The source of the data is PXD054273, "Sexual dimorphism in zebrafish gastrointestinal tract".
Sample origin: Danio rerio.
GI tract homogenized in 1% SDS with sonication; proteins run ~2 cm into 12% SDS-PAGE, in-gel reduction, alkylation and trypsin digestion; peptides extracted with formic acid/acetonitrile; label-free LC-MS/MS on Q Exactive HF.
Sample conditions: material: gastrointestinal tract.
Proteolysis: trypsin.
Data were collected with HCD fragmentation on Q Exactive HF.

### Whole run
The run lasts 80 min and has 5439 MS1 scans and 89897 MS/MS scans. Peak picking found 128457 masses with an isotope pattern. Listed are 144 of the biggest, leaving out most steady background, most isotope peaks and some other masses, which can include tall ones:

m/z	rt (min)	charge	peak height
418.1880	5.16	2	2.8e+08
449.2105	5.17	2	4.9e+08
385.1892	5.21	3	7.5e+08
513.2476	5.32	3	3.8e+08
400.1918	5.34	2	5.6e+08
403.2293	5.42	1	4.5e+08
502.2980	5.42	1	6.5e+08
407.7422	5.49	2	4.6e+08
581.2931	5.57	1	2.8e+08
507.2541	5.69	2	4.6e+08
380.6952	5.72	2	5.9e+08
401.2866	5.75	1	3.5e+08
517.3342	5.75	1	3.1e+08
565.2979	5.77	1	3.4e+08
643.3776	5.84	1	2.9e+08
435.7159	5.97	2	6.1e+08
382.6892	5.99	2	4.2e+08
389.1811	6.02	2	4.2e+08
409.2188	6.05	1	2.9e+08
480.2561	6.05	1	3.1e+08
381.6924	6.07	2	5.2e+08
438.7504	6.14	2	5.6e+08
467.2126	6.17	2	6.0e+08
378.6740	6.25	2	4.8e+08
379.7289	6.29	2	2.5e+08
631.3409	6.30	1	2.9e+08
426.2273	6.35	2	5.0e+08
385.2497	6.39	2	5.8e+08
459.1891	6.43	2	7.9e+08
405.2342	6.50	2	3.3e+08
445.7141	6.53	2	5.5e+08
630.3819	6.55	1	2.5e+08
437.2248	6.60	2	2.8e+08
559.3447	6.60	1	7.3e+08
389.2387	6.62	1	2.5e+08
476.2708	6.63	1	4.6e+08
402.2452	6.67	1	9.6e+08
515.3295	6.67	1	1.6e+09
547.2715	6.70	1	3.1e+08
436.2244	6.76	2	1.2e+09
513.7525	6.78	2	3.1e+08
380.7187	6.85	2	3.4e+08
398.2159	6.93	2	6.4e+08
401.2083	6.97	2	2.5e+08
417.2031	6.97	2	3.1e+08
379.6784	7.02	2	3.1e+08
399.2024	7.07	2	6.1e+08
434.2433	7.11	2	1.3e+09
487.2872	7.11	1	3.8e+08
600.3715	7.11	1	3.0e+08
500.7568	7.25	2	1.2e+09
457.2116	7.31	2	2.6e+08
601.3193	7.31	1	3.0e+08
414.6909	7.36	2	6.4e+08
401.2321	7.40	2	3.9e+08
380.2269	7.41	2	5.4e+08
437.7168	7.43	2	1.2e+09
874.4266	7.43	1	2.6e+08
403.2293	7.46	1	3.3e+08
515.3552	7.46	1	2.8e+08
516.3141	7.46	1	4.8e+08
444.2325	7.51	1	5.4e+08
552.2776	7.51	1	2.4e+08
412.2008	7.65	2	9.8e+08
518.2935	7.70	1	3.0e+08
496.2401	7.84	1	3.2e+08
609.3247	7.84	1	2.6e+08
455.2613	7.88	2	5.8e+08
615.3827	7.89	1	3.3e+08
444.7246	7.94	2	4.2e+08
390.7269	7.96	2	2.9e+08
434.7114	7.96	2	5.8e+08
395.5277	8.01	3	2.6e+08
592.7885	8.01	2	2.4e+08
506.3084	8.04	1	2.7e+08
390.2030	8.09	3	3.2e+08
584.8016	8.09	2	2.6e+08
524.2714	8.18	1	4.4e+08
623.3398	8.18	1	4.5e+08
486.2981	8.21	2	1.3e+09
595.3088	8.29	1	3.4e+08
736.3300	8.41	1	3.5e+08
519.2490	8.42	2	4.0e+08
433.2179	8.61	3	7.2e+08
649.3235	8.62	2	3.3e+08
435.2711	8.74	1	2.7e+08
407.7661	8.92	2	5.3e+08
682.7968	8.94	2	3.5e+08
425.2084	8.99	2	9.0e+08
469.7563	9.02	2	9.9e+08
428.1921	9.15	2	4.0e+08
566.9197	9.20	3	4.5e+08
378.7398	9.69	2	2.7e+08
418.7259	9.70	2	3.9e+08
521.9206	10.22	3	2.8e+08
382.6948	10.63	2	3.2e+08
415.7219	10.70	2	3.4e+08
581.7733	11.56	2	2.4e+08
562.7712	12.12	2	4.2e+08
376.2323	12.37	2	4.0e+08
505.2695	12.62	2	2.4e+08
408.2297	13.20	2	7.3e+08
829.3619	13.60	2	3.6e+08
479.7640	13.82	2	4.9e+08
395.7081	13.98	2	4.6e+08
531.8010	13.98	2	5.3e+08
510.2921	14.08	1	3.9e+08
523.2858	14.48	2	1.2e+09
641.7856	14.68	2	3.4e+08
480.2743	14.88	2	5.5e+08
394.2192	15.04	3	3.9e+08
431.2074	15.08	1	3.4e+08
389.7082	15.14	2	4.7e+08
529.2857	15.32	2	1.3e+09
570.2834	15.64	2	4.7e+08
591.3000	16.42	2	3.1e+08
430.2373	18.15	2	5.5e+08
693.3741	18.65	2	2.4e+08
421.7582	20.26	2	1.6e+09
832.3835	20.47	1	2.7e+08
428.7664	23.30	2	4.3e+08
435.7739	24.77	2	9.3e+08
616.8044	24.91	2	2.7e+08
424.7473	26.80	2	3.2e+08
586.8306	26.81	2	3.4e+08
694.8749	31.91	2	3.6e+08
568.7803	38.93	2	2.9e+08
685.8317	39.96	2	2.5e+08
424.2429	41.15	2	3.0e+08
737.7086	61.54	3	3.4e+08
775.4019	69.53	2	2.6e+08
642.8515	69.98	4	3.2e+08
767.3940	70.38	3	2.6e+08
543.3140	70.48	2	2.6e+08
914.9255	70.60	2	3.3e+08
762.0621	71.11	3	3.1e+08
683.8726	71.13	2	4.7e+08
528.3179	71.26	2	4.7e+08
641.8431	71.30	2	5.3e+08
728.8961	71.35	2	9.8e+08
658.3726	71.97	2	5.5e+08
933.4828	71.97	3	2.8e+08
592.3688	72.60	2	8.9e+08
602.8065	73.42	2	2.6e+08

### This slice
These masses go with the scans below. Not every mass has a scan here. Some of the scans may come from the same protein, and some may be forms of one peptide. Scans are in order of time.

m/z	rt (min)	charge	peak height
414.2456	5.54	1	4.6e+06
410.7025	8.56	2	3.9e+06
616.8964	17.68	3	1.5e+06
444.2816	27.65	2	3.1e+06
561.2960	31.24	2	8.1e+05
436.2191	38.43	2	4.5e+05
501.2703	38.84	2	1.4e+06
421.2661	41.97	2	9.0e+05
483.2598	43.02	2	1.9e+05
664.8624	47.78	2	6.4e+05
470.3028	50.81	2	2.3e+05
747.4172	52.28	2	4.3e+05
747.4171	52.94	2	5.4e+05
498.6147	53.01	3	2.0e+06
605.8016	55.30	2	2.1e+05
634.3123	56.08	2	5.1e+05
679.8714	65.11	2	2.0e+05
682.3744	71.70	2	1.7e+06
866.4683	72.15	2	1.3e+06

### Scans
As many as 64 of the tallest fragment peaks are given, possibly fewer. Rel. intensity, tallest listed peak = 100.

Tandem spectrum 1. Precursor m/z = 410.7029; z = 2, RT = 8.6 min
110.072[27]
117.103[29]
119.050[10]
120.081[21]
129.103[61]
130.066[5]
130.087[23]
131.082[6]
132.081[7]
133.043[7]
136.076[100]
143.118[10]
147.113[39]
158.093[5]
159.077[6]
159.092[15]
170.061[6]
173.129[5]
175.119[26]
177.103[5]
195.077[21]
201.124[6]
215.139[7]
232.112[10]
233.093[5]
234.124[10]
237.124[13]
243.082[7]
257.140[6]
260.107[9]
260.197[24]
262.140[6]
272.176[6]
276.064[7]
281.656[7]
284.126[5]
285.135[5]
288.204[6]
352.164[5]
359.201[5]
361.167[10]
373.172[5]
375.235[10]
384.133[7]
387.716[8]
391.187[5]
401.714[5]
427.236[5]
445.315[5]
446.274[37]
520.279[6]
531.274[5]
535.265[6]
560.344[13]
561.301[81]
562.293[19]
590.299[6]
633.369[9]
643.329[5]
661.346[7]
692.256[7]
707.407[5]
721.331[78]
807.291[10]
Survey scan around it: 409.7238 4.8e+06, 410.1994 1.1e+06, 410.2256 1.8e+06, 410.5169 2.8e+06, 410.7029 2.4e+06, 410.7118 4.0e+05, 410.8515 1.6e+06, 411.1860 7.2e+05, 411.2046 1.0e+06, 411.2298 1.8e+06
Putative peptide: VC[Carbamidomethyl]DASIR - 0.99
Protein: Serine/threonine-protein kinase TOR (mtor, A0A8M1NB07)
Assignments:
immonium C(cam)	133.043
y1-NH3	158.093
y1	175.119
a2	232.112
b2	260.107
y2	288.204
y6-H2O²⁺	352.164
y6²⁺	361.167
y3	375.235
y4	446.274
y5	561.301
y6	721.331

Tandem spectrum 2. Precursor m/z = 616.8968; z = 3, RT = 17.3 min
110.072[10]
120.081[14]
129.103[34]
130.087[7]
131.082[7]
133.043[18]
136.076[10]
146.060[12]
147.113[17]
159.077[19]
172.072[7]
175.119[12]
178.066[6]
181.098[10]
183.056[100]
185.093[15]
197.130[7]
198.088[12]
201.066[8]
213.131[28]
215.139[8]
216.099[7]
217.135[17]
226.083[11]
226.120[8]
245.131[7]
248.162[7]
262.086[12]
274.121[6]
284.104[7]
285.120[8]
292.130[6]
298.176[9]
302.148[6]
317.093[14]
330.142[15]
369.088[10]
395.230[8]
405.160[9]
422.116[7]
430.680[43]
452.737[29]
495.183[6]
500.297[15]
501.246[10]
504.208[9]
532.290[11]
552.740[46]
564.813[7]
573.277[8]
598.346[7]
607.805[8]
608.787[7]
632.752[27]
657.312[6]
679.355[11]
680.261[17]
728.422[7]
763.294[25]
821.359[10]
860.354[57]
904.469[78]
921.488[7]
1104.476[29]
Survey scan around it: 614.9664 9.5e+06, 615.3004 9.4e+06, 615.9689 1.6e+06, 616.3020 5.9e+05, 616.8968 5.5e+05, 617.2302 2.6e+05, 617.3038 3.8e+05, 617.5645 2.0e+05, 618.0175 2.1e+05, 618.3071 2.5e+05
Putative peptide: not identified
Part of the spectrum fits: ASGNPQFHFTK, charge 2, m/z 617.30; its peaks: y1 147.113, b2 159.077, b3 216.099, y2 248.162, b4 330.142, y3 395.230, y4 532.290, y5 679.355, y7 904.469

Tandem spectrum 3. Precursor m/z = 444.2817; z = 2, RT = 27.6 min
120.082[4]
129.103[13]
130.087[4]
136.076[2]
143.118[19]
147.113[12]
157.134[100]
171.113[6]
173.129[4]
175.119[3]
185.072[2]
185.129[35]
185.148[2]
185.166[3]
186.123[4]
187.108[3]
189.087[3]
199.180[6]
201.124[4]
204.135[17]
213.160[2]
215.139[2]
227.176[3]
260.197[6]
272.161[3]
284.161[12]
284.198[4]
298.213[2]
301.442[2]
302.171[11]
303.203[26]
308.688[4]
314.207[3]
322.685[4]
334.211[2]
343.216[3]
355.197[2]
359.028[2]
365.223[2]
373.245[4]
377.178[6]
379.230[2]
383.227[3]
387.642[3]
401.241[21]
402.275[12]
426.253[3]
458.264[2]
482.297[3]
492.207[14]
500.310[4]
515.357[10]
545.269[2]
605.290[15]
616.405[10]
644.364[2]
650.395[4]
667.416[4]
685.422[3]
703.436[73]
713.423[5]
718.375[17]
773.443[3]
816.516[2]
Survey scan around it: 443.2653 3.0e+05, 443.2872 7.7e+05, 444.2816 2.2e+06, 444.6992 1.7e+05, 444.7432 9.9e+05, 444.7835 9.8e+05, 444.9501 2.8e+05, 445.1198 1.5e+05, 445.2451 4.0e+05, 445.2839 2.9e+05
Putative peptide: ALSTLVVGK - 0.99
Protein: Mitochondrial enolase superfamily member 1 (enosf1, F1Q510)
Assignments:
y1-H2O	129.103
y1-NH3	130.087
y1	147.113
a2	157.134
LS-CO internal	173.129
b2	185.129
LV-CO internal	185.166
y2-H2O	186.123
y2-NH3	187.108
ST internal	189.087
LS internal	201.124
y2	204.135
LV internal	213.160
TL internal	215.139
b3	272.161
LST-H2O internal	284.161
LST internal	302.171
y3	303.203
TLV internal	314.207
y7-H2O²⁺	343.216
b4-H2O	355.197
STLV internal	401.241
y4	402.275
y5	515.357
y6	616.405
y7-H2O	685.422
y7	703.436
y8	816.516

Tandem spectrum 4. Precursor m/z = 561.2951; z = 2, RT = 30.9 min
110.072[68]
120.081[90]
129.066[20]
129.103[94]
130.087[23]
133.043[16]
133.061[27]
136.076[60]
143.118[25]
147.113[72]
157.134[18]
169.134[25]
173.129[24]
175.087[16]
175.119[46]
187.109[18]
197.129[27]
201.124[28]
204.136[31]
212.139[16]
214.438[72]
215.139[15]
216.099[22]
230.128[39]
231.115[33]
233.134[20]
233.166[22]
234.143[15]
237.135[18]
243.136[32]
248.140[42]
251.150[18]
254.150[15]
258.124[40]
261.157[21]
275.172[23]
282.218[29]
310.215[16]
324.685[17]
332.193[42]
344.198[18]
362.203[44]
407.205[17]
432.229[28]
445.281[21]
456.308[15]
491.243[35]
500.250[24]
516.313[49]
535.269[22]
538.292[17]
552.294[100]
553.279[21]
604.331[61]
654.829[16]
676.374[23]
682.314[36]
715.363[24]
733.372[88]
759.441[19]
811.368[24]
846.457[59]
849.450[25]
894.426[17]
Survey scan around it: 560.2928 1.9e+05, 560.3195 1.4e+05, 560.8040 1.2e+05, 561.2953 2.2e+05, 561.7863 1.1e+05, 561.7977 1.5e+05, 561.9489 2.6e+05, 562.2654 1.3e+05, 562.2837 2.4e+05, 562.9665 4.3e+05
Putative peptide: QFIEIESQK - 0.99
Protein: Mitochondrial import inner membrane translocase subunit Tim8 A (timm8a, Q6DEM5)
Assignments:
immonium F	120.081
y1-H2O	129.103
y1-NH3	130.087
y1	147.113
a2	248.140
b2-H2O	258.124
y2	275.172
y3	362.203
y4	491.243
b4-H2O	500.250
prec-H2O²⁺	552.294
y5	604.331
y6-H2O	715.363
y6	733.372
y7	846.457

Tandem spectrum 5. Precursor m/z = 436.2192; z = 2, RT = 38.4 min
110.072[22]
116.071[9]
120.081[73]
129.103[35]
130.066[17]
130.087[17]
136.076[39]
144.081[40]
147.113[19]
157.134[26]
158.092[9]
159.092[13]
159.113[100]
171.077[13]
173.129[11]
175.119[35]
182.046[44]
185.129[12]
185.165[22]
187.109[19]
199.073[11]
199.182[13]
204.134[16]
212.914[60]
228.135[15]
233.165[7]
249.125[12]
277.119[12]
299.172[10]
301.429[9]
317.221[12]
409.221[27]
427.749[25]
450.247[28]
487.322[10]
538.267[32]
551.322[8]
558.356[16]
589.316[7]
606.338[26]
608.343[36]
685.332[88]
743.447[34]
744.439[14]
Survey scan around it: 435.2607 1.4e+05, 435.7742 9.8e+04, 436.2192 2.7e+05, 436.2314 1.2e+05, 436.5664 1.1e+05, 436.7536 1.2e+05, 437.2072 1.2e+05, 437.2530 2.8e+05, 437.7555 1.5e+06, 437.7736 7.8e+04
Putative peptide: SVFEFSR - 0.55
Protein: GDP-fucose transporter 1 isoform X1 (slc35c1, A0A8M2BH03), if the peptide is right
Assignments:
immonium F	120.081
y1-NH3	158.092
a2	159.113
y1	175.119
b2	187.109
y3	409.221
y4	538.267
y5	685.332

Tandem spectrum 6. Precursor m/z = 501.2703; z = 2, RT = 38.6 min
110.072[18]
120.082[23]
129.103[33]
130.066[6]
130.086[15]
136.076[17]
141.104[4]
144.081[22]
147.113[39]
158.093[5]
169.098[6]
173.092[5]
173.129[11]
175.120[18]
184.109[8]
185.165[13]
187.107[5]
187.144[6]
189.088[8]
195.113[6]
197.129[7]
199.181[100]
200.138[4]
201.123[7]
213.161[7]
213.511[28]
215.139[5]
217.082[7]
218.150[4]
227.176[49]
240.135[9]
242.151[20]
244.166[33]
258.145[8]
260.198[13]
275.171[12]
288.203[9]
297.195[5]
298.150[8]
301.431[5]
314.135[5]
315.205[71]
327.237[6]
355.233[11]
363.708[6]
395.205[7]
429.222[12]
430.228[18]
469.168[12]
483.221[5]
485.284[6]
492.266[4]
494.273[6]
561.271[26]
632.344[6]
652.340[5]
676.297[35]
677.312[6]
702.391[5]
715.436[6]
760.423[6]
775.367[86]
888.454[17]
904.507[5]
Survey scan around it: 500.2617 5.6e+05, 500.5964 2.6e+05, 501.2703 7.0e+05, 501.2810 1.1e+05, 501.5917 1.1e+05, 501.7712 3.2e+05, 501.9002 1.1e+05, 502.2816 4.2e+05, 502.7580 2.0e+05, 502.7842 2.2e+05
Putative peptide: LLVDMDPAK - 0.99
Protein: Mitochondrial enolase superfamily member 1 (enosf1, F1Q510)
Assignments:
y1-H2O	129.103
y1-NH3	130.086
PA-CO internal	141.104
y1	147.113
PA internal	169.098
LV-CO internal	185.165
a2	199.181
y2-H2O	200.138
y2-NH3	201.123
LV internal	213.161
y2	218.150
b2	227.176
y3-H2O	297.195
y3	315.205
y4	430.228
prec-H2O²⁺	492.266
y5	561.271
y6	676.297
y7	775.367
y8	888.454

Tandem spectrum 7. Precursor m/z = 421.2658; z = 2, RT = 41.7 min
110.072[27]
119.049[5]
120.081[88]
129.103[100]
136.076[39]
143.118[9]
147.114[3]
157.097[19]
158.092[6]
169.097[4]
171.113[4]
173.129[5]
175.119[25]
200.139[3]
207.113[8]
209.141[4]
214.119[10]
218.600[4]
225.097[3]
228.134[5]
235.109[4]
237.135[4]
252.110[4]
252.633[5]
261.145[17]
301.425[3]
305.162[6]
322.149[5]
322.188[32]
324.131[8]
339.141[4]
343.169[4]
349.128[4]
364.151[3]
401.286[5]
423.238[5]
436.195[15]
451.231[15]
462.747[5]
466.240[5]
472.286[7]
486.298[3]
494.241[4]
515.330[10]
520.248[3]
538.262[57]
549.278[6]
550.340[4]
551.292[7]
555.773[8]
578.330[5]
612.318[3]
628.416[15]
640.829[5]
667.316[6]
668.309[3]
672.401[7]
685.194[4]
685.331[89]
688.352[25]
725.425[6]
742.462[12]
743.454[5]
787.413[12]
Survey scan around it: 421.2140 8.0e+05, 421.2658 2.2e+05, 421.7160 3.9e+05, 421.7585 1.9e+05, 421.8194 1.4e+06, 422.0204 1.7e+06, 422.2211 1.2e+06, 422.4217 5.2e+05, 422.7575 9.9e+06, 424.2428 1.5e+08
Putative peptide: VNLNILR - 0.85
Protein: Vacuolar protein sorting-associated protein 33A (vps33a, A0A0R4ID82)
Assignments:
y1-NH3	158.092
y1	175.119
b2	214.119
y3	401.286
b4-H2O	423.238
y4	515.330
y5	628.416
y6-NH3	725.425
y6	742.462

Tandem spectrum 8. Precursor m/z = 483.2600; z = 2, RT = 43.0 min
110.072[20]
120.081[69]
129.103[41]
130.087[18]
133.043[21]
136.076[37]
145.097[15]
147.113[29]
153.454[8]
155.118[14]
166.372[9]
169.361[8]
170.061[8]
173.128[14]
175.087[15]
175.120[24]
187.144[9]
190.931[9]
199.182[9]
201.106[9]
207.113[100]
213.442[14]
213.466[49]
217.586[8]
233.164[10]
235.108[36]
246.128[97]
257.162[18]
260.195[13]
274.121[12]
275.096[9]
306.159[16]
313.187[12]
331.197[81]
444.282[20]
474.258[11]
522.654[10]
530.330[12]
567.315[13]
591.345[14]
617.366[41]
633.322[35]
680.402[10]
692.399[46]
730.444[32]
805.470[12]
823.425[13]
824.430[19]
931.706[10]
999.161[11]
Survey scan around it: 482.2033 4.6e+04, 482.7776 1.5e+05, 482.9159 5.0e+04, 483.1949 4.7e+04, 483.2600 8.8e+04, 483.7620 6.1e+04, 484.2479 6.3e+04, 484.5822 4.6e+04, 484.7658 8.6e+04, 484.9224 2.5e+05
Putative peptide: C[Carbamidomethyl]LTFLPSK - 0.99
Protein: TBC domain-containing protein kinase-like protein isoform X1 (tbck, A0AC58JFP5)
Assignments:
immonium F	120.081
y1-H2O	129.103
y1-NH3	130.087
a1	133.043
y1	147.113
a2	246.128
b2	274.121
y3-H2O	313.187
y3	331.197
y4	444.282
prec-H2O²⁺	474.258
y5	591.345
y6	692.399
y7	805.470

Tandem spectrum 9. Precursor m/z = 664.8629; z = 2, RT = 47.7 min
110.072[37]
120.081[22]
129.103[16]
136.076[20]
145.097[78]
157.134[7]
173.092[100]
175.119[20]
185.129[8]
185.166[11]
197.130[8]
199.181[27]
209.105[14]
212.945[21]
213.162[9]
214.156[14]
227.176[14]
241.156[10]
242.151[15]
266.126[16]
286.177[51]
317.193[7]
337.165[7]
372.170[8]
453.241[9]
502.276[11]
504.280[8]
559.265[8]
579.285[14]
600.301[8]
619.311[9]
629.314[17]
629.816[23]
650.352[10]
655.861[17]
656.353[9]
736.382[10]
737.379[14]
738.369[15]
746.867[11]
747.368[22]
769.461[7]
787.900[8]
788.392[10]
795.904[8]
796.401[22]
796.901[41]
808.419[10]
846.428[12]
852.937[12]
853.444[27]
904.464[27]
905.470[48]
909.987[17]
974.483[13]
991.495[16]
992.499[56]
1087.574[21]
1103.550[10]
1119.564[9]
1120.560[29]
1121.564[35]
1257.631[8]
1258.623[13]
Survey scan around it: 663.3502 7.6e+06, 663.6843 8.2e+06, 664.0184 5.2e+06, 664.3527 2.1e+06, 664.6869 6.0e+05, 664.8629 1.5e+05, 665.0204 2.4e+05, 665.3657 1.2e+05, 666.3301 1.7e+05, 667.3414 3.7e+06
Putative peptide: QILQNIDISER - 0.90
Protein: TBC domain-containing protein kinase-like protein isoform X1 (tbck, A0AC58JFP5)
Assignments:
y1	175.119
a2	214.156
b2	242.151
y4	504.280
y5	619.311
prec-H2O²⁺	655.861
prec-NH3²⁺	656.353
b7-NH3	808.419
y7	846.428
y8	974.483
y9	1087.574
Apparently also in the isolation window: TALIVYAHQSPASFNAAAR, charge 3, m/z 663.35; its peaks: b2 173.092, b3 286.177, y3 317.193, y5 502.276, y9 904.464, y10 991.495

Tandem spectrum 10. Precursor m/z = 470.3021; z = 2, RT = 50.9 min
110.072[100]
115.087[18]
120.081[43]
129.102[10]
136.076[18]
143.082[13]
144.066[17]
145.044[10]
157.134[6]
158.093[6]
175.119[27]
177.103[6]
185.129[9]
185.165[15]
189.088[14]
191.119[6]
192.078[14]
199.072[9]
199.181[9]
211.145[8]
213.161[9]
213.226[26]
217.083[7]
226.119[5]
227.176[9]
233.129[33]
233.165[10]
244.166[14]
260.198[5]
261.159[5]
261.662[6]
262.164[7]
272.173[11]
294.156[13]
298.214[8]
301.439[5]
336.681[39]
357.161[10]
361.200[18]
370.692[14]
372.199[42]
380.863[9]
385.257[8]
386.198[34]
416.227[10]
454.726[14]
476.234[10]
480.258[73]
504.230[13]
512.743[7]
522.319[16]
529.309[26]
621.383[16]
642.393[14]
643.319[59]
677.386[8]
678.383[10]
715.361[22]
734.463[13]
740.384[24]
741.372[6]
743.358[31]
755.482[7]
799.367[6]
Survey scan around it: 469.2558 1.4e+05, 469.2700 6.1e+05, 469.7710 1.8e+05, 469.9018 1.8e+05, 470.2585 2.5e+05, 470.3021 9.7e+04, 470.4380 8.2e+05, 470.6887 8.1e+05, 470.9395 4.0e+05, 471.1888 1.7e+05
Putative peptide: LALLLSPGR - 0.90
Protein: Vezatin isoform X1 (vezt, A0AC58J4S9)
Assignments:
a2	157.134
y1-NH3	158.093
y1	175.119
b2	185.129
b3	298.214
y4	416.227
y5	529.309
y6	642.393
y7	755.482

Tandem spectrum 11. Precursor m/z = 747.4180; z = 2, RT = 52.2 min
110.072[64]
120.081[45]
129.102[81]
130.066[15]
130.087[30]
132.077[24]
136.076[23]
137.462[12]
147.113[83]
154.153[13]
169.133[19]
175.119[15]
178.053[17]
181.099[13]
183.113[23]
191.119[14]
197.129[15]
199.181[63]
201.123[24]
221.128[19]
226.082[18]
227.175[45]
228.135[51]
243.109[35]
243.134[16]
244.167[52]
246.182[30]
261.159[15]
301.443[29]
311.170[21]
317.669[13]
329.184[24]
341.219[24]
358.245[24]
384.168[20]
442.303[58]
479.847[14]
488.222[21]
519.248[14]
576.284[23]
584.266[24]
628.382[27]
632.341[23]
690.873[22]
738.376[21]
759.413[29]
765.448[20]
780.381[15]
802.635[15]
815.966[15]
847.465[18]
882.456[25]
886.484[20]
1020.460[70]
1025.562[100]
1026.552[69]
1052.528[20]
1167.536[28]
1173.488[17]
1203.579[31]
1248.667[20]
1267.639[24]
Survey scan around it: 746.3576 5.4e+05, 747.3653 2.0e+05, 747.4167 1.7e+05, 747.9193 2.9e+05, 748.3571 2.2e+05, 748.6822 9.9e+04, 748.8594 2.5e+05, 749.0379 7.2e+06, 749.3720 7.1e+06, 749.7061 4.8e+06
Putative peptide: LLNQPYHWPVVK - 0.99
Protein: Junction plakoglobin a (jupa, Q9PVF7)
Assignments:
immonium H	110.072
y1-H2O	129.102
y1-NH3	130.087
immonium Y	136.076
y1	147.113
a2	199.181
b2	227.175
y2	246.182
b3	341.219
y4	442.303
PYHW internal	584.266
y5	628.382
y11²⁺	690.873
y6	765.448
PYHWPV internal	780.381
y8	1025.562
b8	1052.528
b10	1248.667
y10	1267.639

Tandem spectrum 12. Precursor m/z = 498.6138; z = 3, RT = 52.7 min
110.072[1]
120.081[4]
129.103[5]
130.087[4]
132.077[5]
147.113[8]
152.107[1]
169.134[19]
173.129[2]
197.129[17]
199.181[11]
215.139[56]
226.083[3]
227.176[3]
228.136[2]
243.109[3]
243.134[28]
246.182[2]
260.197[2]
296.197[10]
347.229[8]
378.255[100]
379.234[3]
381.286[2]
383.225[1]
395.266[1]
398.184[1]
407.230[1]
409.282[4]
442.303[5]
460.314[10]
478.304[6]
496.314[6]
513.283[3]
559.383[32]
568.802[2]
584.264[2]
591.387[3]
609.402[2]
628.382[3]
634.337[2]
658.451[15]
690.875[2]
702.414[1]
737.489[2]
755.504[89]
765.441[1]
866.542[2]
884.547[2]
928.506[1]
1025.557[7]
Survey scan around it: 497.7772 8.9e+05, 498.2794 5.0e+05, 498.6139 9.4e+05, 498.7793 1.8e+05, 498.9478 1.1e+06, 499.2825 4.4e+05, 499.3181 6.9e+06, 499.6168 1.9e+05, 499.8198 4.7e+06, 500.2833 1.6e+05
The same neutral mass as scan 11, at another charge and at about the same time. Recurring here: that scan's b2, y1, y2, y4, y5, y6, y8 and y11²⁺.
Putative peptide: LLNQPYHWPVVK - 0.90
Protein: Junction plakoglobin a (jupa, Q9PVF7)
Assignments:
immonium H	110.072
y1-H2O	129.103
y1-NH3	130.087
y1	147.113
y3²⁺	173.129
a2	199.181
b2	227.176
y2	246.182
y6²⁺	383.225
y4	442.303
y8²⁺	513.283
y9-NH3²⁺	568.802
y5	628.382
y10²⁺	634.337
y11²⁺	690.875
y6	765.441
y7	928.506
y8	1025.557

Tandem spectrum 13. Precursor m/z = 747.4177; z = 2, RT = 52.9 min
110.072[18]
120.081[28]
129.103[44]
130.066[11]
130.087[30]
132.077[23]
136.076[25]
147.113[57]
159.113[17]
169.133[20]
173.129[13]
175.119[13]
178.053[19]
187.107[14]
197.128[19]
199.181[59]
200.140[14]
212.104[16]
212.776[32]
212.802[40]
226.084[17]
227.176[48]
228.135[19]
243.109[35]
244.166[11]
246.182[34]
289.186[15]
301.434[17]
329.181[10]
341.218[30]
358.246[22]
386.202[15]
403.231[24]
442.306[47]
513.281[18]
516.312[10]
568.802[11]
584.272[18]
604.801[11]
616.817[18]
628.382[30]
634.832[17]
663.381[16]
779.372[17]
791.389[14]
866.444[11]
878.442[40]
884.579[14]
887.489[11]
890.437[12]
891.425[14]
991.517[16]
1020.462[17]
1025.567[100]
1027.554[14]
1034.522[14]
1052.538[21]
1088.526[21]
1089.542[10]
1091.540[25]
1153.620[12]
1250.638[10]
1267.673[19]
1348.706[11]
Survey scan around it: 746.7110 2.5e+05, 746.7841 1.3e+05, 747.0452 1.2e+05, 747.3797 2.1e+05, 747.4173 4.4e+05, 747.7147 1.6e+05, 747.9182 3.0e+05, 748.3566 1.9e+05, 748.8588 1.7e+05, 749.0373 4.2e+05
Same precursor as scan 11. Recurring here: that scan's b2, b3, b8, y1, y2, y4, y5 and y8.
Putative peptide: LLNQPYHWPVVK - 0.99
Protein: Junction plakoglobin a (jupa, Q9PVF7)
Assignments:
immonium H	110.072
y1-H2O	129.103
y1-NH3	130.087
immonium Y	136.076
y1	147.113
PV-CO internal	169.133
PV internal	197.128
a2	199.181
LN-CO internal	200.140
b2	227.176
LN internal	228.135
NQ internal	243.109
y2	246.182
b3	341.218
y4	442.306
y8²⁺	513.281
y9-NH3²⁺	568.802
y5	628.382
b7	866.444
y8	1025.567
b8-H2O	1034.522
b8	1052.538
y9	1153.620
y10-NH3	1250.638
y10	1267.673

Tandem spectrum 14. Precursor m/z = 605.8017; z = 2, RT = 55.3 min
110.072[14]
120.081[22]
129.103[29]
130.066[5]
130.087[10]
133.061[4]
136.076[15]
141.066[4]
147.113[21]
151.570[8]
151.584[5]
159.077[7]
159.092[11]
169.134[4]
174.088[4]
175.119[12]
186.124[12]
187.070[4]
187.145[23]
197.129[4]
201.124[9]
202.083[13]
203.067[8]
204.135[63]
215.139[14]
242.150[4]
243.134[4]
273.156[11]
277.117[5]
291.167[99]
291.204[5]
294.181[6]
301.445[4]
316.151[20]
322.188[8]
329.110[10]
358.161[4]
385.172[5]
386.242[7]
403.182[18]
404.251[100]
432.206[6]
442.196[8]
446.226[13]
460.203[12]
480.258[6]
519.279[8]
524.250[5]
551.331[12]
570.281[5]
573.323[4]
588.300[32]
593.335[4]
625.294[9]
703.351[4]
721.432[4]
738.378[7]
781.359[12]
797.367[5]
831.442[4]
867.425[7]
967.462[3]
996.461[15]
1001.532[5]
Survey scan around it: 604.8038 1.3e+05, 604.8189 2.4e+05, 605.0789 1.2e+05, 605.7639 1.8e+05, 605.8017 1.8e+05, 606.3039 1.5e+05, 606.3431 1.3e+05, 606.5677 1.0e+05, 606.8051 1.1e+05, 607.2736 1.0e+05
Putative peptide: TLEEITSDFR - 0.99
Protein: Mitochondrial enolase superfamily member 1 (enosf1, F1Q510)
Assignments:
immonium F	120.081
y1	175.119
a2	187.145
b2-H2O	197.129
b2	215.139
y2	322.188
y4	524.250
y5	625.294
y6	738.378
y7	867.425
y8	996.461

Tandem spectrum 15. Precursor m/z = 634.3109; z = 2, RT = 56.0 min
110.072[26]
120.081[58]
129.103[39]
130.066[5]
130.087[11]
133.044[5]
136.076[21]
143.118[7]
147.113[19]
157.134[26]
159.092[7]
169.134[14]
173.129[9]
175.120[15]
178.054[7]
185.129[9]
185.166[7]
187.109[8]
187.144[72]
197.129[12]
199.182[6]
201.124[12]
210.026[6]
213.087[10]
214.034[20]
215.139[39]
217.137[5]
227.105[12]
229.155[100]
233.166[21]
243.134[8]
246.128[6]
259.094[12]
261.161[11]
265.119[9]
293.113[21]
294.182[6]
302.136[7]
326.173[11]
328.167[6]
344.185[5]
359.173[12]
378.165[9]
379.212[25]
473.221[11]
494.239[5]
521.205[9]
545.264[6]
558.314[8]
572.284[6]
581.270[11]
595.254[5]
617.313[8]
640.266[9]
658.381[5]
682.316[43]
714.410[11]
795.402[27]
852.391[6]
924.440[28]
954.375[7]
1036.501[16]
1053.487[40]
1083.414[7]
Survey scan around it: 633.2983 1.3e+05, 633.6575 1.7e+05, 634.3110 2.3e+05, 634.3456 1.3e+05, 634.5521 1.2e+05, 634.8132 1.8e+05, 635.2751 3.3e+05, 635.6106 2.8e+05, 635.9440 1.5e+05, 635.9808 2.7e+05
Putative peptide: TLEEITSD[Carbamidomethyl]FR - 0.30
Protein: Mitochondrial enolase superfamily member 1 (enosf1, F1Q510), if the peptide is right
Assignments:
immonium F	120.081
y1	175.120
a2	187.144
b2-H2O	197.129
b2	215.139
b3-H2O	326.173
b3	344.185
b4	473.221
y3	494.239
y4	581.270
y5	682.316
y6	795.402
y7	924.440
y8	1053.487

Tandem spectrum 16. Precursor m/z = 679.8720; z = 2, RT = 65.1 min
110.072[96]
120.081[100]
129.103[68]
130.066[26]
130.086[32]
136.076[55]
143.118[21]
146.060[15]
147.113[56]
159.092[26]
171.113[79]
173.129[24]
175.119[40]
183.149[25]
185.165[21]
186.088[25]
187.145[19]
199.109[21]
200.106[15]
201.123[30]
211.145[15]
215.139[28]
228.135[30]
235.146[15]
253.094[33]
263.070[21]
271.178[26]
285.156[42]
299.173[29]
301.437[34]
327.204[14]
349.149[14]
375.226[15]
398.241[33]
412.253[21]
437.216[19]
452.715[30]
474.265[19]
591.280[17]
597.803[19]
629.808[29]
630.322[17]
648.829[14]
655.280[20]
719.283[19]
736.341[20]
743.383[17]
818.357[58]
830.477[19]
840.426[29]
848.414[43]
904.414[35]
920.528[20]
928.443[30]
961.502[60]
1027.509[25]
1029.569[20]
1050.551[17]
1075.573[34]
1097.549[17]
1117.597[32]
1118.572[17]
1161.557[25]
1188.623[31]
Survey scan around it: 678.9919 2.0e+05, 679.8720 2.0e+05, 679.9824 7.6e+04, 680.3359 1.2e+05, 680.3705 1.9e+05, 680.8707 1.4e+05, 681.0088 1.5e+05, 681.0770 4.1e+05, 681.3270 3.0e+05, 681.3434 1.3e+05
Putative peptide: VAAGVLC[Carbamidomethyl]ELALDK - 0.99
Protein: Junction plakoglobin a (jupa, Q9PVF7)
Assignments:
y1-H2O	129.103
y1-NH3	130.086
a2	143.118
y1	147.113
b2	171.113
AAG internal	200.106
AGV internal	228.135
a4	271.178
b4	299.173
y3	375.226
b5	398.241
y7	848.414
y8	961.502
y10	1117.597
y11	1188.623

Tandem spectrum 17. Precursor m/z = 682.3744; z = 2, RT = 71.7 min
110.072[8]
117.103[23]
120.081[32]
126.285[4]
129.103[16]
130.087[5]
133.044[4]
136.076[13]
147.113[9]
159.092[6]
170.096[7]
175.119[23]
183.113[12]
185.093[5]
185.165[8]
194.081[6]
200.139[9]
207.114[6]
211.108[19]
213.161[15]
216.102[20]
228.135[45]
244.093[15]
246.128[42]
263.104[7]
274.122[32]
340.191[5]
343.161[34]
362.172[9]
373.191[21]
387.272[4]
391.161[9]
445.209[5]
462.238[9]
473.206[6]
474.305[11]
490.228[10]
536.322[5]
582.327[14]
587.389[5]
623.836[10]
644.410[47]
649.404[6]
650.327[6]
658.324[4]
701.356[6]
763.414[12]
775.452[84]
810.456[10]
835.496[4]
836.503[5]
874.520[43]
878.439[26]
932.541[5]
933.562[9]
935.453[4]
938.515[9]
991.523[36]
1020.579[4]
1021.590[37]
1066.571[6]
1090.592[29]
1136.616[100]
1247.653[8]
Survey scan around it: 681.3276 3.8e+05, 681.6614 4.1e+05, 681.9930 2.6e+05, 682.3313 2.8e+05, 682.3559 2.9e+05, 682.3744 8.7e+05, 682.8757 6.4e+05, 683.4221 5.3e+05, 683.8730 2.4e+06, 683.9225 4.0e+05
Putative peptide: VQDFVMGLSLVR - 0.99
Protein: Trifunctional enzyme subunit alpha, mitochondrial (hadhaa, A7YT47)
Assignments:
immonium F	120.081
y1	175.119
LV-CO internal	185.165
a2	200.139
b2-NH3	211.108
LV internal	213.161
b2	228.135
QD internal	244.093
DF internal	263.104
b3	343.161
DFV internal	362.172
y3	387.272
QDF internal	391.161
a4	462.238
b4-NH3	473.206
y4	474.305
b4	490.228
y5	587.389
y11-H2O²⁺	623.836
y6	644.410
y7	775.452
y8	874.520
y9	1021.590
y10	1136.616
y11-NH3	1247.653

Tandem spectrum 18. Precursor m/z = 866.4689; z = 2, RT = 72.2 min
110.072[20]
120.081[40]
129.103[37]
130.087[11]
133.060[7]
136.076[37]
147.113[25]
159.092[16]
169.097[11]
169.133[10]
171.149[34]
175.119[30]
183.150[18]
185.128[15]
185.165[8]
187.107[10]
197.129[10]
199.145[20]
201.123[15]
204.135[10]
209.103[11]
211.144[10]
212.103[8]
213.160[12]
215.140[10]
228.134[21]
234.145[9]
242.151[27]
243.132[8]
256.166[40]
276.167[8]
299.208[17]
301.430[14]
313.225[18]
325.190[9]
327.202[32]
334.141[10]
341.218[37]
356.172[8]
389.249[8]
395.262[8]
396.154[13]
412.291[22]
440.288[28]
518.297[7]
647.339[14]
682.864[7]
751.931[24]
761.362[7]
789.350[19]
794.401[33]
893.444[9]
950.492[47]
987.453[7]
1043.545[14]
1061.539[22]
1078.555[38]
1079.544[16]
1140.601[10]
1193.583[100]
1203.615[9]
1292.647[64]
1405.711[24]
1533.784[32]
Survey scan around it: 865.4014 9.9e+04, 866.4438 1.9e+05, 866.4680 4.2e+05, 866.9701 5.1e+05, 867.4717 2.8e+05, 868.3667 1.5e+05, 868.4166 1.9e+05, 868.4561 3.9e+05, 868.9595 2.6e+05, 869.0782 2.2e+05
Putative peptide: VVGALVDQGVFEELTR - 0.99
Protein: TBC1 domain family member 9B isoform X1 (tbc1d9b, A0AC58H976)
Assignments:
immonium F	120.081
a2	171.149
y1	175.119
AL internal	185.128
LV-CO internal	185.165
LT-H2O internal	197.129
b2	199.145
LV internal	213.160
LT internal	215.140
VGA internal	228.134
GAL internal	242.151
EL internal	243.132
b3	256.166
y2	276.167
a4	299.208
b4	327.202
VGAL internal	341.218
y3	389.249
a5	412.291
b5	440.288
y4	518.297
y5	647.339
y6	794.401
y8	950.492
y9-NH3	1061.539
y9	1078.555
y10	1193.583
y11	1292.647
y14	1533.784

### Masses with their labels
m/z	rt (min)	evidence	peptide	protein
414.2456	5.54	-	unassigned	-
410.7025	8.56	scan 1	VC[Carbamidomethyl]DASIR	mtor
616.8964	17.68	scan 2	unassigned	-
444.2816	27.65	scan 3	ALSTLVVGK	enosf1
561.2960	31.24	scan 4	QFIEIESQK	timm8a
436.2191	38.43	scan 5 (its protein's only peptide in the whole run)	SVFEFSR (uncertain)	slc35c1, if the peptide is right (rests on one peptide)
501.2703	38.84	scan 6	LLVDMDPAK	enosf1
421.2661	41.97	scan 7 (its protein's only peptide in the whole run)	VNLNILR	vps33a (rests on one peptide)
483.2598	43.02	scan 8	C[Carbamidomethyl]LTFLPSK	tbck
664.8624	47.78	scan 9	QILQNIDISER	tbck
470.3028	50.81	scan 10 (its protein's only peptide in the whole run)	LALLLSPGR	vezt (rests on one peptide)
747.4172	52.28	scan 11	LLNQPYHWPVVK	jupa
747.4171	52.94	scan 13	LLNQPYHWPVVK	jupa
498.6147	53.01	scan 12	LLNQPYHWPVVK	jupa
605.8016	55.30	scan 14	TLEEITSDFR	enosf1
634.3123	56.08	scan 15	TLEEITSD[Carbamidomethyl]FR (only a guess)	enosf1, if the peptide is right
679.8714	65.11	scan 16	VAAGVLC[Carbamidomethyl]ELALDK	jupa
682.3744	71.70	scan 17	VQDFVMGLSLVR	hadhaa
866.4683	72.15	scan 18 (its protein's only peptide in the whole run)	VVGALVDQGVFEELTR	tbc1d9b (rests on one peptide)

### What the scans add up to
- Scans 3, 6 and 14: 3 peptides of Mitochondrial enolase superfamily member 1 (enosf1, F1Q510). These scans cover residues 70-88 and 136-144 of its 441 residues. Scan 15 may belong here too.
- Scans 8 and 9: 2 peptides of TBC domain-containing protein kinase-like protein isoform X1 (tbck, A0AC58JFP5). These scans cover residues 202-212 and 253-260 of its 893 residues.
- Scans 11, 12, 13 and 16: 2 peptides of Junction plakoglobin a (jupa, Q9PVF7). These scans cover residues 477-488 and 591-603 of its 729 residues.